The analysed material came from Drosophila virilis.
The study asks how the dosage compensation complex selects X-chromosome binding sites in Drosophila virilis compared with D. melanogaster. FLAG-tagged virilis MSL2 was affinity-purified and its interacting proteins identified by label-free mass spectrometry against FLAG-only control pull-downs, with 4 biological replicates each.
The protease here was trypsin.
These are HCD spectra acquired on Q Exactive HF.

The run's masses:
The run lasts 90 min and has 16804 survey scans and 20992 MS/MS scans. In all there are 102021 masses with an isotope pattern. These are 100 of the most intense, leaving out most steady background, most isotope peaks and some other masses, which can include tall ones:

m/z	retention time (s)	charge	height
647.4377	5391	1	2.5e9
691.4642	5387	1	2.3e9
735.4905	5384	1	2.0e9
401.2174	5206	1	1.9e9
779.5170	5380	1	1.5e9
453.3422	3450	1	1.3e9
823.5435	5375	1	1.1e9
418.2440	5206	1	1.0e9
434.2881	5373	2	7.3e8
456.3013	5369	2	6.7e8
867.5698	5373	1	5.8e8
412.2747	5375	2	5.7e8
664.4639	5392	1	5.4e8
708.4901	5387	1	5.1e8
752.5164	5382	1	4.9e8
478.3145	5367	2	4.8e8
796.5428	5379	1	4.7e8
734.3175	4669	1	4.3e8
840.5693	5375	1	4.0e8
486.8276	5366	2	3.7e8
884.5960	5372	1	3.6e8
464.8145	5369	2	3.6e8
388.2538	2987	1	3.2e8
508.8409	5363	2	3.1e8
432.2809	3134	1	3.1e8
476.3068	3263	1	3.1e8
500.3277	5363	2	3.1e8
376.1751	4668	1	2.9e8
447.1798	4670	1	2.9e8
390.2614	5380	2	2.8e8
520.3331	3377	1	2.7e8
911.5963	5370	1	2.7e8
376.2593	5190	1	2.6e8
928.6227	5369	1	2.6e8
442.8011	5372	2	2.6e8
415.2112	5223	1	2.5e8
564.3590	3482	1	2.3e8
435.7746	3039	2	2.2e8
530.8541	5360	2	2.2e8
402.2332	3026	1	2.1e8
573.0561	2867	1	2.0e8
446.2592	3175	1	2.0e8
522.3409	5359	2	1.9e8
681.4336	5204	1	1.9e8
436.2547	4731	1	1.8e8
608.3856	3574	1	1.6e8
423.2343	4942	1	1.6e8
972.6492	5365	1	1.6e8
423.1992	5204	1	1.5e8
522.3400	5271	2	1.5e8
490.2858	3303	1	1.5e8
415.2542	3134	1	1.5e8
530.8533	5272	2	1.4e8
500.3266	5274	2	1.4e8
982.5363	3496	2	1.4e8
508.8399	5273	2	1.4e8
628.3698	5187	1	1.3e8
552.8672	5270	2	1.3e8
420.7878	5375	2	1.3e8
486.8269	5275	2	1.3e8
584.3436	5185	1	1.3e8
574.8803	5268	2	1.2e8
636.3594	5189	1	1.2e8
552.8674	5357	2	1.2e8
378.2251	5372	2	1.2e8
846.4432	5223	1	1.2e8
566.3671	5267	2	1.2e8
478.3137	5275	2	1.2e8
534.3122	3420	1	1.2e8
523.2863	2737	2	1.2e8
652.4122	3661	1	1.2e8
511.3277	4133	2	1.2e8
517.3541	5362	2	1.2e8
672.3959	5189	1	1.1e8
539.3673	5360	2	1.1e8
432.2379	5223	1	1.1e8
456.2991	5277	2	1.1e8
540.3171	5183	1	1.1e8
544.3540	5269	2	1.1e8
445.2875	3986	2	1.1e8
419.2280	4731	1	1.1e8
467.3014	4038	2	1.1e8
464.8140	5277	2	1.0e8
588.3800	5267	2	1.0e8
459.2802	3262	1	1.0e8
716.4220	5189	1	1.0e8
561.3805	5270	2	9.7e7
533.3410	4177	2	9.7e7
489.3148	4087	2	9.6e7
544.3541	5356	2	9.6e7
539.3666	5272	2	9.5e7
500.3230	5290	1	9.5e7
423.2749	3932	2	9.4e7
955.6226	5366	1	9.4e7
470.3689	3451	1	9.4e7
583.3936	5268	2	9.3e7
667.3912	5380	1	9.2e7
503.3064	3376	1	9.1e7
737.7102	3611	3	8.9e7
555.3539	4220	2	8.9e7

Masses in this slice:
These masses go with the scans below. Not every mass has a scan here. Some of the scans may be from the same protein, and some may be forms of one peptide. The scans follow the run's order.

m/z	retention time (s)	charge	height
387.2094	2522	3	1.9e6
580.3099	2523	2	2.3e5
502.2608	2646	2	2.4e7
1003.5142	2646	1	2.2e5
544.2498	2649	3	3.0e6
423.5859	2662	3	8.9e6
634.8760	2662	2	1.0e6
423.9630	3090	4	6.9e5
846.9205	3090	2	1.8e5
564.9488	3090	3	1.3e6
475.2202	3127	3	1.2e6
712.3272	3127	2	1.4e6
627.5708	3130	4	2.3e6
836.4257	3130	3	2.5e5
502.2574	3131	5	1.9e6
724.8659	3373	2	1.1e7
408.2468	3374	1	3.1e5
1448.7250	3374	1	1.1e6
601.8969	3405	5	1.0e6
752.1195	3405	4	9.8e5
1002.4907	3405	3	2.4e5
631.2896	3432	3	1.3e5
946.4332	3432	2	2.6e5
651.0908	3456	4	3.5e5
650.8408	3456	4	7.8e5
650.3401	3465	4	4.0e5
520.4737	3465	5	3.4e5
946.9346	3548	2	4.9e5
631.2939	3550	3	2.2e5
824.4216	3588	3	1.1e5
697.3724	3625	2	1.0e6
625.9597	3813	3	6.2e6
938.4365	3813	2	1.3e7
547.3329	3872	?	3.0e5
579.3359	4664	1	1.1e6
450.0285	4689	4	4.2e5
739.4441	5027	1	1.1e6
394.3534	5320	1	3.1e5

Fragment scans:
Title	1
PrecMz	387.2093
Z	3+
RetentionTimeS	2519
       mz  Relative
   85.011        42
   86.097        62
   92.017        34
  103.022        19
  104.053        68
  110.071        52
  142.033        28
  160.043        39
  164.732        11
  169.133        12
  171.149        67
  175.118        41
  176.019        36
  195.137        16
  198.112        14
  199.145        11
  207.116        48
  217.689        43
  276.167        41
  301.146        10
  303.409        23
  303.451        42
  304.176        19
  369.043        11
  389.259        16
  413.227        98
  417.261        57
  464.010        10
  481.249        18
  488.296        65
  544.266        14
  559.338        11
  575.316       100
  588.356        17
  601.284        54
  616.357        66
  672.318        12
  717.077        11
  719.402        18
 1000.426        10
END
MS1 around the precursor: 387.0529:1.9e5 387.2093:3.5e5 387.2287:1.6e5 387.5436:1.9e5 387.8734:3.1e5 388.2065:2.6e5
Fragment ions: 86.097 is L/I immonium, 104.053 is M immonium, 110.071 is H immonium, 175.118 is y1+, 198.112 is y3-H2O++, 207.116 is y3++, 276.167 is y2+, 301.146 is y5++, 304.176 is b2+, 389.259 is a3+, 413.227 is y3+, 417.261 is b3+, 488.296 is b4+, 544.266 is y4+, 559.338 is b5+, 601.284 is y5+, 616.357 is b6+, 672.318 is y6+
Likeliest peptide: RFIAAGMHTR
Assignment confidence: very high

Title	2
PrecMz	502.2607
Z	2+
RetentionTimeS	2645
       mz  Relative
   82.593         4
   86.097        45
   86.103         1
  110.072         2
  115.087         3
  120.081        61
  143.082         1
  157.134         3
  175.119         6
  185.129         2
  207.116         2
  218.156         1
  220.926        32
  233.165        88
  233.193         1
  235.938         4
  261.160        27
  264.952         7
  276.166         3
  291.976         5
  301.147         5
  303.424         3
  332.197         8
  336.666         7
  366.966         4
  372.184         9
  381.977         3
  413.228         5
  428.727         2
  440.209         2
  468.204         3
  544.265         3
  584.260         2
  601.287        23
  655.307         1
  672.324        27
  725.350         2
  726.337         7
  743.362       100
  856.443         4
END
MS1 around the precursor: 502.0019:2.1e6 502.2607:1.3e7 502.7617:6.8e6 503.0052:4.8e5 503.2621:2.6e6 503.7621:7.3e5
Against scan 1, this peptide measures about 156.10 Da lighter. The peaks in common include that scan's y1+, y2+, y3+, y4+, y5+, y5++ and y6+. Moved by the same mass: that scan's b3+ to 261.160 (b2+ here), b4+ to 332.197 (b3+ here).
Fragment ions: 86.097 is L/I immonium, 110.072 is H immonium, 115.087 is internal-AA-CO, 120.081 is F immonium, 143.082 is internal-AA, 157.134 is internal-IA-CO, 175.119 is y1+, 185.129 is internal-IA, 233.165 is a2+, 261.160 is b2+, 276.166 is y2+, 301.147 is y5++, 332.197 is b3+, 336.666 is y6++, 372.184 is y7++, 413.228 is y3+, 428.727 is y8++, 544.265 is y4+, 584.260 is y5-NH3+, 601.287 is y5+, 672.324 is y6+, 725.350 is y7-H2O+, 726.337 is y7-NH3+, 743.362 is y7+, 856.443 is y8+
Likeliest peptide: FIAAGMHTR
Assignment confidence: very high

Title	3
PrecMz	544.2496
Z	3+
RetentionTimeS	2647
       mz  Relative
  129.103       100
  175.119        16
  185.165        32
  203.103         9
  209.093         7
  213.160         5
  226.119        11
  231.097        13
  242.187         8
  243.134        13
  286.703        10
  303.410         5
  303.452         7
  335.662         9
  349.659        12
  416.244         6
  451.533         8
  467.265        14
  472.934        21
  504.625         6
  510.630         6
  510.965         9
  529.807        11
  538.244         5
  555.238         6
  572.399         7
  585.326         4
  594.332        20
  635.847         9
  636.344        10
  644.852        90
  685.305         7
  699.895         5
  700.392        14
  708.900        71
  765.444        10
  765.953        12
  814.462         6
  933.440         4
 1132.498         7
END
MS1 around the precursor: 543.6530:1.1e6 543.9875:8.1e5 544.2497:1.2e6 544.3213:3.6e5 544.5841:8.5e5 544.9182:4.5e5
Fragment ions: 226.119 is b2-H2O+, 243.134 is y2-H2O+, 349.659 is b6++, 538.244 is precursor-H2O+++, 685.305 is y12-H2O++, 933.440 is y8+, 1132.498 is b10+
Likeliest peptide: DKESTHAEYAHTEL
Assignment confidence: low

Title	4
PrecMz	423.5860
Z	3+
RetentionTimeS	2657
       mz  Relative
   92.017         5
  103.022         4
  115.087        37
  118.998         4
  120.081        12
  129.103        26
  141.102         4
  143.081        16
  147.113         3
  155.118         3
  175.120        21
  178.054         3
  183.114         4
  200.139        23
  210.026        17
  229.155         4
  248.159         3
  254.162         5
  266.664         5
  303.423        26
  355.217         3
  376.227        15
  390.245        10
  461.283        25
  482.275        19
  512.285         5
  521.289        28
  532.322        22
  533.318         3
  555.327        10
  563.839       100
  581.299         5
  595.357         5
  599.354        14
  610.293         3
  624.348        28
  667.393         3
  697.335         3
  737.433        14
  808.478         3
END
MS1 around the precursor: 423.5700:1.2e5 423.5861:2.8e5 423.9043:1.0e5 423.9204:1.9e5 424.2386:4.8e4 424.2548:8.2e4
Fragment ions: 115.087 is a2+, 143.081 is b2+, 175.120 is y1+, 254.162 is internal-PR, 266.664 is y5++, 376.227 is y10+++, 390.245 is y3+, 461.283 is y4+, 482.275 is internal-PRLD, 532.322 is y5+, 555.327 is y10-NH3++, 563.839 is y10++, 595.357 is internal-PRLDI, 599.354 is y11++, 624.348 is b6+, 737.433 is b7+, 808.478 is b8+
Likeliest peptide: AAPRLDIAASKR
Assignment confidence: very high

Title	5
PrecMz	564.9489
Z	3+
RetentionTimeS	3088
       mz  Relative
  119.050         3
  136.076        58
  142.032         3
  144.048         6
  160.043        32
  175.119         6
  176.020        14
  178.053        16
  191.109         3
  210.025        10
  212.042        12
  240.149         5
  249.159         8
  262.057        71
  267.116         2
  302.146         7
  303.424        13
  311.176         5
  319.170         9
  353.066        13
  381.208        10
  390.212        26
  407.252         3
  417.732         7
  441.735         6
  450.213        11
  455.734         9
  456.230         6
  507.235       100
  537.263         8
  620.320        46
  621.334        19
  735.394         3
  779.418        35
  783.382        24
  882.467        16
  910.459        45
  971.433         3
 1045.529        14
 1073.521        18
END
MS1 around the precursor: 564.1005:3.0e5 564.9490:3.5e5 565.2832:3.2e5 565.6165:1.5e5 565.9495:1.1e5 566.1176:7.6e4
Fragment ions: 136.076 is Y immonium, 175.119 is y1+, 302.146 is y3-NH3+, 311.176 is b5++, 319.170 is y3+, 381.208 is b7-H2O++, 390.212 is b7++, 407.252 is b3+, 450.213 is y4+, 455.734 is b8++, 507.235 is y5+, 537.263 is b9++, 620.320 is y6+, 779.418 is b7+, 783.382 is y7+, 882.467 is a8+, 910.459 is b8+, 1045.529 is a9+, 1073.521 is b9+
Likeliest peptide: LRHVDTGMYLGMSGR
Assignment confidence: very high

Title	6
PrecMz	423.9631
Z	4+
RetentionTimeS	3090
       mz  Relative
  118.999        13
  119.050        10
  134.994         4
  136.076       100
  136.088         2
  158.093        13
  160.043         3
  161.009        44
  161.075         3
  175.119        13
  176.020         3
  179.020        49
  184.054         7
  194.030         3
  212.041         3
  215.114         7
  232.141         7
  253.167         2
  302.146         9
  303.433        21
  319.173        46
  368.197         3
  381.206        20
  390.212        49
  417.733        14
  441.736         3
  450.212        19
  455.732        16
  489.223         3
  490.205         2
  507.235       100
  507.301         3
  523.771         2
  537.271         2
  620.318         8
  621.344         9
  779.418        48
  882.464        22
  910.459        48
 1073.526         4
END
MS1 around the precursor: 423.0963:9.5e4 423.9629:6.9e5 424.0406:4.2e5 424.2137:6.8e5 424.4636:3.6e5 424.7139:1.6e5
The same neutral mass as scan 5, in a different charge state and at about the same time. Shared peaks include that scan's b8+, b8++, b9+, y1+, y3+, y4+, y5+ and y6+.
Fragment ions: 136.076 is Y immonium, 158.093 is y1-NH3+, 175.119 is y1+, 215.114 is y2-NH3+, 232.141 is y2+, 253.167 is b2-NH3+, 302.146 is y3-NH3+, 319.173 is y3+, 381.206 is b7-H2O++, 390.212 is b7++, 450.212 is y4+, 455.732 is b8++, 489.223 is y5-H2O+, 490.205 is y5-NH3+, 507.235 is y5+, 620.318 is y6+, 621.344 is b5+, 779.418 is b7+, 882.464 is a8+, 910.459 is b8+, 1073.526 is b9+
Likeliest peptide: LRHVDTGMYLGMSGR
Assignment confidence: very high

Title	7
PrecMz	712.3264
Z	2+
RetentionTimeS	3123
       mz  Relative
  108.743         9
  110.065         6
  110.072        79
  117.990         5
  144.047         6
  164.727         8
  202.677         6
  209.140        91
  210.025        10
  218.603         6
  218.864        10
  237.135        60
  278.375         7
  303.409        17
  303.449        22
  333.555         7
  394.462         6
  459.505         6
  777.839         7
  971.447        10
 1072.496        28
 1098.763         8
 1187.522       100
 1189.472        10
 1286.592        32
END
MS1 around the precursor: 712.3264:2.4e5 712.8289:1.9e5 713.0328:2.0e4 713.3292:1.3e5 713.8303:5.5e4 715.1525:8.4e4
Fragment ions: 110.072 is H immonium, 209.140 is a2+, 237.135 is b2+, 971.447 is y9+, 1072.496 is y10+, 1187.522 is y11+, 1286.592 is y12+
Likeliest peptide: HVDTGMYLGMSGR
Assignment confidence: high

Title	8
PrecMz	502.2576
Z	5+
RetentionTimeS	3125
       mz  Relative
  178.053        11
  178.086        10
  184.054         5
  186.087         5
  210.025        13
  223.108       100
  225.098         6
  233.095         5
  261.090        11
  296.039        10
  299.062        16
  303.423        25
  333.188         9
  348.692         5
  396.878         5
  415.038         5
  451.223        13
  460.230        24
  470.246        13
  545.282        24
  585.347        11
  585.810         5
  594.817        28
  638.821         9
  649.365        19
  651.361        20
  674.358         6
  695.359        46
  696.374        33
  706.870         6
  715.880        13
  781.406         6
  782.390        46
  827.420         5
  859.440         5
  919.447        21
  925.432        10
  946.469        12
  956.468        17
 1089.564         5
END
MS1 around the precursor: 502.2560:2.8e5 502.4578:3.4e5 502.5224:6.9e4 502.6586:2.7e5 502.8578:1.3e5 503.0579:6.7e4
Fragment ions: 186.087 is internal-GQ, 223.108 is a2+, 225.098 is internal-HS, 233.095 is b2-H2O+, 261.090 is internal-ME, 333.188 is y3+, 396.878 is y11+++, 451.223 is y8-H2O++, 460.230 is y8++, 470.246 is y4+, 545.282 is y10++, 585.810 is y11-H2O++, 594.817 is y11++, 651.361 is y12++, 674.358 is b6+, 695.359 is y6+, 706.870 is y13-H2O++, 715.880 is y13++, 781.406 is y14++, 782.390 is y7+, 919.447 is y8+, 946.469 is b9+, 1089.564 is y10+
Likeliest peptide: SYGRPISGQMEIVGLHSPQHGTR
Assignment confidence: very high

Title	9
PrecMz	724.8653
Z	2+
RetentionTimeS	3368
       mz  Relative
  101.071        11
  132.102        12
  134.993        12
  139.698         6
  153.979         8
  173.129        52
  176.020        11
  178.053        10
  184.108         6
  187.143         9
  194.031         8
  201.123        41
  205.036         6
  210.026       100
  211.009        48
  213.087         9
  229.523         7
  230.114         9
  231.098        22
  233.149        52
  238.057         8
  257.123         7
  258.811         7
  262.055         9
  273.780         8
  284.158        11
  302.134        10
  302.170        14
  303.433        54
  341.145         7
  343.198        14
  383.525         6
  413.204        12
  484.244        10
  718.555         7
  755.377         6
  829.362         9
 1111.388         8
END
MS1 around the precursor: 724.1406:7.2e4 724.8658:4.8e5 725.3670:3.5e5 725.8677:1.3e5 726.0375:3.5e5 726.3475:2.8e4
Fragment ions: 101.071 is Q immonium, 132.102 is y1+, 173.129 is a2+, 201.123 is b2+, 233.149 is y2+, 284.158 is b3-H2O+, 302.134 is internal-TEA, 302.170 is b3+, 343.198 is y3-H2O+, 413.204 is b4-H2O+, 484.244 is b5-H2O+, 829.362 is b9-H2O+
Likeliest peptide: SLTEASGSNLQQTI
Assignment confidence: high

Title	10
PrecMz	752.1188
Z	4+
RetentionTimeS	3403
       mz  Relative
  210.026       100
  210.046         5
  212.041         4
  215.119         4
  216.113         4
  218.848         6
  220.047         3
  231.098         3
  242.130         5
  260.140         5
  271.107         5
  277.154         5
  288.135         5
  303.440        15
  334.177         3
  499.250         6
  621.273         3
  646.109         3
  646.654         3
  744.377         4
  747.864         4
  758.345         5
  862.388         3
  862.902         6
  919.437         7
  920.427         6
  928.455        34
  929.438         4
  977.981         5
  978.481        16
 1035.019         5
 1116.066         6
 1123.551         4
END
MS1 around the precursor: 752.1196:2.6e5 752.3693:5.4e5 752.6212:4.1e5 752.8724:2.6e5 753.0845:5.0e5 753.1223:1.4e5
Fragment ions: 260.140 is a2+, 288.135 is b2+, 334.177 is internal-GLY, 499.250 is y4+, 744.377 is y19+++, 747.864 is precursor-NH3++++, 758.345 is y13++, 862.388 is y7+, 919.437 is y16-H2O++, 920.427 is b8-H2O+, 928.455 is y16++, 977.981 is y17++, 1116.066 is y19++
Likeliest peptide: WTTSEGLYIVPKDKESTHAEYAHTEL
Assignment confidence: high

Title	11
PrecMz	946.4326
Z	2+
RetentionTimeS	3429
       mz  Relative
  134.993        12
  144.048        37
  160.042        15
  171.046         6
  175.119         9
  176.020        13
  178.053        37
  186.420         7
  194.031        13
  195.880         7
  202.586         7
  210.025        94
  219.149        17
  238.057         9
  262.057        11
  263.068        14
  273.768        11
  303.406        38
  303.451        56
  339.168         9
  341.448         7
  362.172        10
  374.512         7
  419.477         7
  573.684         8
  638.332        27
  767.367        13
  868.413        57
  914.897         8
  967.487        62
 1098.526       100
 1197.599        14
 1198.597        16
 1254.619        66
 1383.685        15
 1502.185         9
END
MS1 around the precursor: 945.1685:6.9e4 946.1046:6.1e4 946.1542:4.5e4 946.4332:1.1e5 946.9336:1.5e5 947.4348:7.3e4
Fragment ions: 175.119 is y1+, 219.149 is a2+, 263.068 is internal-DM[Oxidation], 362.172 is b3+, 638.332 is y5+, 767.367 is y6+, 868.413 is y7+, 967.487 is y8+, 1098.526 is y9+, 1197.599 is y10+, 1198.597 is y10+ isotope, 1254.619 is y11+
Likeliest peptide: FVDM[Oxidation]EGVMVTEAQYTR
Assignment confidence: very high

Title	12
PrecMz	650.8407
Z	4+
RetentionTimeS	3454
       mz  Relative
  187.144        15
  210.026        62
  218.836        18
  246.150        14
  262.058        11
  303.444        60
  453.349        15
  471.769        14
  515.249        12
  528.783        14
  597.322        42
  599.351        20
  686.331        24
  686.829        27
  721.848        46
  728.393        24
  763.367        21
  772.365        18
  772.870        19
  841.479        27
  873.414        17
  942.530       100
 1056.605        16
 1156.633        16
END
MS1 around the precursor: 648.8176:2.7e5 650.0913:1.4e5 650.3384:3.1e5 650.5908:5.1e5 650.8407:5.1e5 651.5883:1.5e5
Fragment ions: 471.769 is y8++, 515.249 is b14+++, 599.351 is y5+, 686.331 is b12++, 686.829 is b12++ isotope, 721.848 is b13++, 728.393 is y6+, 763.367 is b14-H2O++, 772.365 is b14++, 772.870 is b14++ isotope, 841.479 is y7+, 873.414 is b7+, 942.530 is y8+
Likeliest peptide: KLC[Carbamidomethyl]ERGEPIAC[Carbamidomethyl]GATITLEHLTTK picked at isotope +2
Assignment confidence: high

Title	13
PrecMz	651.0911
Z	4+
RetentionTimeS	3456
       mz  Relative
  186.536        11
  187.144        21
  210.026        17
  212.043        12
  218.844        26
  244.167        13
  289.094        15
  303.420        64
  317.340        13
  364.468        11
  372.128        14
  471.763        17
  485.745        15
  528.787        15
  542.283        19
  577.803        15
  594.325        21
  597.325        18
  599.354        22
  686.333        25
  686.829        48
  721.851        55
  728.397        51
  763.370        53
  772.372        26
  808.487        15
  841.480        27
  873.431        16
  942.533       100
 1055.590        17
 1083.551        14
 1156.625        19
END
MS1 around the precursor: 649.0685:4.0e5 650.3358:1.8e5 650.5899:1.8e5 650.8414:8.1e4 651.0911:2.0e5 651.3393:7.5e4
Fragment ions: 471.763 is y8++, 485.745 is b8++, 542.283 is b9++, 577.803 is b10++, 599.354 is y5+, 686.333 is b12++, 686.829 is b12++ isotope, 721.851 is b13++, 728.397 is y6+, 763.370 is b14-H2O++, 772.372 is b14++, 841.480 is y7+, 873.431 is b7+, 942.533 is y8+, 1083.551 is b9+
Likeliest peptide: KLC[Carbamidomethyl]ERGEPIAC[Carbamidomethyl]GATITLEHLTTK picked at isotope +3
Assignment confidence: very high

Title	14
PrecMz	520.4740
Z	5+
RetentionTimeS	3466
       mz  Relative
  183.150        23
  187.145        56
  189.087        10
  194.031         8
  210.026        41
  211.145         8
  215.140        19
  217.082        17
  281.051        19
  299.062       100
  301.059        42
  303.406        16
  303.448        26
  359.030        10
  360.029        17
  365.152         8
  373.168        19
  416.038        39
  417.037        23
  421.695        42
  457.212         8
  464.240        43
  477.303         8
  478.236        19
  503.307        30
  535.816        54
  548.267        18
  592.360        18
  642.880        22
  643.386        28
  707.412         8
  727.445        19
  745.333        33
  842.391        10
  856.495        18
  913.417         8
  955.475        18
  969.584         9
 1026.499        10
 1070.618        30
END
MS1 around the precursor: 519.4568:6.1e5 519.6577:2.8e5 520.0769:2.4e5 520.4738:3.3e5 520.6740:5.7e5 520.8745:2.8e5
Fragment ions: 373.168 is b6++, 421.695 is b7++, 477.303 is y4+, 478.236 is b8++, 535.816 is y9++, 592.360 is y10++, 642.880 is y11++, 643.386 is y11++ isotope, 727.445 is y6+, 745.333 is b6+, 842.391 is b7+, 856.495 is y7+, 955.475 is b8+, 969.584 is y8+, 1026.499 is b9+, 1070.618 is y9+
Likeliest peptide: LC[Carbamidomethyl]ERGEPIAC[Carbamidomethyl]GATITLEHLTTKK
Assignment confidence: very high

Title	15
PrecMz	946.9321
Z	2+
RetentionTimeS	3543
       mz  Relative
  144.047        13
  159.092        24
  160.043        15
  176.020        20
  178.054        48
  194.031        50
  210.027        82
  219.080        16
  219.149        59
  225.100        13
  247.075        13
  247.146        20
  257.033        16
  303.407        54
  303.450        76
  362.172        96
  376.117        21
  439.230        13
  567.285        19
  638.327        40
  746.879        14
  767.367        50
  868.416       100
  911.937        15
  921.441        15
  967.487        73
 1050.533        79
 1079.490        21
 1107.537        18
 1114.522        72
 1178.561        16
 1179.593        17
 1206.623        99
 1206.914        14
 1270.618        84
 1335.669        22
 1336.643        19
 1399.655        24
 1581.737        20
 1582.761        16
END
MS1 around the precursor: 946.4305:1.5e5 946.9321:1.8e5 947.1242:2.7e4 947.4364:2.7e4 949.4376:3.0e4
Fragment ions: 219.080 is internal-DM-CO, 219.149 is a2+, 247.075 is internal-DM, 247.146 is b2+, 362.172 is b3+, 376.117 is internal-DME, 439.230 is y3+, 567.285 is y4+, 638.327 is y5+, 767.367 is y6+, 868.416 is y7+, 967.487 is y8+, 1114.522 is y9+, 1270.618 is y11+, 1399.655 is y12+
Likeliest peptide: FVDMEGVM[Oxidation]VTEAQYTR picked at isotope +1
Assignment confidence: very high

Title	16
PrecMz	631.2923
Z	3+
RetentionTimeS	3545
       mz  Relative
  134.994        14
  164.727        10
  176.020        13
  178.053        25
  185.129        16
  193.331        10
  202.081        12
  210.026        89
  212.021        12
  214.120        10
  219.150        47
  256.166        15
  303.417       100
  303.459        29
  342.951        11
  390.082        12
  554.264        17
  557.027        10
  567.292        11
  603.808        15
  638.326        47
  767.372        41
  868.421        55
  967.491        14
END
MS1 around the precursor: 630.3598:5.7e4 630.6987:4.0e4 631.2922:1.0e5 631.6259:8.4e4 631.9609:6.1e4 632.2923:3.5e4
Fragment ions: 219.150 is a2+, 567.292 is y4+, 638.326 is y5+, 767.372 is y6+, 868.421 is y7+, 967.491 is y8+
Likeliest peptide: FVDMEGVM[Oxidation]VTEAQYTR
Assignment confidence: low
Could also be: FVDM[Oxidation]EGVMVTEAQYTR [low]
Localization is not certain.

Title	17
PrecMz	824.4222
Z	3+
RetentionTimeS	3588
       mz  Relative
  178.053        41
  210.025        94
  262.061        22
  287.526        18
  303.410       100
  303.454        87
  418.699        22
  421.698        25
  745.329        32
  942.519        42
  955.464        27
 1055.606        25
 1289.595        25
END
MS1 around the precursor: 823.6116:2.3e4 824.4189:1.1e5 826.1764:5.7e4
Fragment ions: 421.698 is b7++, 745.329 is b6+, 942.519 is y8+, 955.464 is b8+, 1055.606 is y9+
Likeliest peptide: LC[Carbamidomethyl]ERGEPIAC[Carbamidomethyl]GATITLEHLTTK picked at isotope +1
Assignment confidence: low

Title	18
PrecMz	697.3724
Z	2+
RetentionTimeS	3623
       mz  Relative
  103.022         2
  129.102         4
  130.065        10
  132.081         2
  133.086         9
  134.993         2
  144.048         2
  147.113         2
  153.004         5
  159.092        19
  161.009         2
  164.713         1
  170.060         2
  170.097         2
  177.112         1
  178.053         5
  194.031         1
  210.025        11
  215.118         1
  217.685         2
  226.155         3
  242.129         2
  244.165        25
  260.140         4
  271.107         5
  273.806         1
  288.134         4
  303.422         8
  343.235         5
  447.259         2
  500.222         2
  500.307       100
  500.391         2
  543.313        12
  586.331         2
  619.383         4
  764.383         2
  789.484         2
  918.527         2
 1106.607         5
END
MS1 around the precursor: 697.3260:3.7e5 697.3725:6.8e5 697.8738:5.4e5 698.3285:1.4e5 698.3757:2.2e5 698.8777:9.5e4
Fragment ions: 129.102 is y1-H2O+, 147.113 is y1+, 159.092 is W immonium, 226.155 is y2-H2O+, 244.165 is y2+, 260.140 is a2+, 288.134 is b2+, 343.235 is y3+, 447.259 is internal-GLYI, 619.383 is y5+, 789.484 is y7+, 918.527 is y8+, 1106.607 is y10+
Likeliest peptide: WTTSEGLYIVPK
Assignment confidence: very high

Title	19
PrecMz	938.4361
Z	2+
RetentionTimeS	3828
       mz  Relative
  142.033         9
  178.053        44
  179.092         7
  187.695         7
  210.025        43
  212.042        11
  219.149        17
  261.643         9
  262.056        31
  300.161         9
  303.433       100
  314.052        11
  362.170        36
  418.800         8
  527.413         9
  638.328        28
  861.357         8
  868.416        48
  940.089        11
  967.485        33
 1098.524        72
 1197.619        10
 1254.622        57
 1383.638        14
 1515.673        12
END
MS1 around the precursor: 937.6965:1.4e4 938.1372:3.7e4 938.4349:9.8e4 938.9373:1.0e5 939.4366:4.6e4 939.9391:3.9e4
Against scan 11, this peptide measures about 15.99 Da lighter. Shared peaks include that scan's b3+, y5+, y7+, y8+, y9+ and y11+.
Fragment ions: 219.149 is a2+, 362.170 is b3+, 638.328 is y5+, 868.416 is y7+, 967.485 is y8+, 1098.524 is y9+, 1254.622 is y11+, 1383.638 is y12+
Likeliest peptide: FVDMEGVMVTEAQYTR
Assignment confidence: high

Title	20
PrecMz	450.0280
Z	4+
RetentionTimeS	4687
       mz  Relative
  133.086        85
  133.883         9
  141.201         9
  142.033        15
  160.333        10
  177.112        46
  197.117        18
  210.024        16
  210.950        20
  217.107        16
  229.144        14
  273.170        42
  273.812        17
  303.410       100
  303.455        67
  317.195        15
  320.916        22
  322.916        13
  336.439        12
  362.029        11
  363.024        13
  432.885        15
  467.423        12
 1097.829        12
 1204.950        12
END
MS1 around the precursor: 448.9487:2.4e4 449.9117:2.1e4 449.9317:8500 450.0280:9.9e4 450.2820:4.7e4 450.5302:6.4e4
Fragment ions: none made
Likeliest peptide: unassigned

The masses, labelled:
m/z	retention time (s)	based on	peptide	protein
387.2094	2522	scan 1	RFIAAGMHTR	Nuclear nucleic acid-binding protein C1D (B4MCF6)
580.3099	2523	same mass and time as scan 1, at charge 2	RFIAAGMHTR	Nuclear nucleic acid-binding protein C1D (B4MCF6)
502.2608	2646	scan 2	FIAAGMHTR	Nuclear nucleic acid-binding protein C1D (B4MCF6)
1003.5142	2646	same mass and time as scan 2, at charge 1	FIAAGMHTR	Nuclear nucleic acid-binding protein C1D (B4MCF6)
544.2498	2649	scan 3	DKESTHAEYAHTEL (uncertain)	MIR domain-containing protein (B4M4W7), if the peptide is right
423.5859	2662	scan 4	AAPRLDIAASKR	Nuclear nucleic acid-binding protein C1D (B4MCF6)
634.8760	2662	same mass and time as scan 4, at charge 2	AAPRLDIAASKR	Nuclear nucleic acid-binding protein C1D (B4MCF6)
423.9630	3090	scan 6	LRHVDTGMYLGMSGR	MIR domain-containing protein (B4M4W7)
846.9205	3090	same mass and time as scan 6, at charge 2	LRHVDTGMYLGMSGR	MIR domain-containing protein (B4M4W7)
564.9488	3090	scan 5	LRHVDTGMYLGMSGR	MIR domain-containing protein (B4M4W7)
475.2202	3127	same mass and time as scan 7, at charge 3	HVDTGMYLGMSGR	MIR domain-containing protein (B4M4W7)
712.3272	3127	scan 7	HVDTGMYLGMSGR	MIR domain-containing protein (B4M4W7)
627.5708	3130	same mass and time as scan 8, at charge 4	SYGRPISGQMEIVGLHSPQHGTR	MIR domain-containing protein (B4M4W7)
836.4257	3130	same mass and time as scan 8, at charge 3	SYGRPISGQMEIVGLHSPQHGTR	MIR domain-containing protein (B4M4W7)
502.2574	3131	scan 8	SYGRPISGQMEIVGLHSPQHGTR	MIR domain-containing protein (B4M4W7)
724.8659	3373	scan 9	SLTEASGSNLQQTI	Nuclear nucleic acid-binding protein C1D (B4MCF6)
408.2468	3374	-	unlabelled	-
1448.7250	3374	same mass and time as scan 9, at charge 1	SLTEASGSNLQQTI	Nuclear nucleic acid-binding protein C1D (B4MCF6)
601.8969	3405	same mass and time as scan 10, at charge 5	WTTSEGLYIVPKDKESTHAEYAHTEL	MIR domain-containing protein (B4M4W7)
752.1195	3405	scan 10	WTTSEGLYIVPKDKESTHAEYAHTEL	MIR domain-containing protein (B4M4W7)
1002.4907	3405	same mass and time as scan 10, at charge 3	WTTSEGLYIVPKDKESTHAEYAHTEL	MIR domain-containing protein (B4M4W7)
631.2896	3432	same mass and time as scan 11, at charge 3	FVDM[Oxidation]EGVMVTEAQYTR	Nuclear nucleic acid-binding protein C1D (B4MCF6)
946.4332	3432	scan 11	FVDM[Oxidation]EGVMVTEAQYTR	Nuclear nucleic acid-binding protein C1D (B4MCF6)
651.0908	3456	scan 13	KLC[Carbamidomethyl]ERGEPIAC[Carbamidomethyl]GATITLEHLTTK picked at isotope +3	MIR domain-containing protein (B4M4W7)
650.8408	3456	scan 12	KLC[Carbamidomethyl]ERGEPIAC[Carbamidomethyl]GATITLEHLTTK picked at isotope +2	MIR domain-containing protein (B4M4W7)
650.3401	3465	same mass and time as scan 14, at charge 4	LC[Carbamidomethyl]ERGEPIAC[Carbamidomethyl]GATITLEHLTTKK	MIR domain-containing protein (B4M4W7)
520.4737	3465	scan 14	LC[Carbamidomethyl]ERGEPIAC[Carbamidomethyl]GATITLEHLTTKK	MIR domain-containing protein (B4M4W7)
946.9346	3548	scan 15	FVDMEGVM[Oxidation]VTEAQYTR picked at isotope +1	Nuclear nucleic acid-binding protein C1D (B4MCF6)
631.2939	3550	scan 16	FVDMEGVM[Oxidation]VTEAQYTR (site uncertain)	Nuclear nucleic acid-binding protein C1D (B4MCF6)
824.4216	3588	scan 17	LC[Carbamidomethyl]ERGEPIAC[Carbamidomethyl]GATITLEHLTTK picked at isotope +1 (uncertain)	MIR domain-containing protein (B4M4W7), if the peptide is right
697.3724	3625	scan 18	WTTSEGLYIVPK	MIR domain-containing protein (B4M4W7)
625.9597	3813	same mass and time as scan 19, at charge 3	FVDMEGVMVTEAQYTR	Nuclear nucleic acid-binding protein C1D (B4MCF6)
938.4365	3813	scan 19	FVDMEGVMVTEAQYTR	Nuclear nucleic acid-binding protein C1D (B4MCF6)
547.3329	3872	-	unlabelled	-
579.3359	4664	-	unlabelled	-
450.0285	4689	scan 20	unlabelled	-
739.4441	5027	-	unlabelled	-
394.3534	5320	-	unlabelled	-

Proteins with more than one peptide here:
- Scans 1, 2, 4, 9, 11, 15, 16 and 19: 5 peptides of Nuclear nucleic acid-binding protein C1D (Dvir\GJ18423, B4MCF6). These scans cover residues 114-164 of its 164 residues.
- Scans 5, 6, 7, 8, 10, 12, 13, 14 and 18: 7 peptides of MIR domain-containing protein (Dvir\GJ11011, B4M4W7). These scans cover residues 81-104 and 153-216 of its 216 residues. Scans 3 and 17 may belong here too.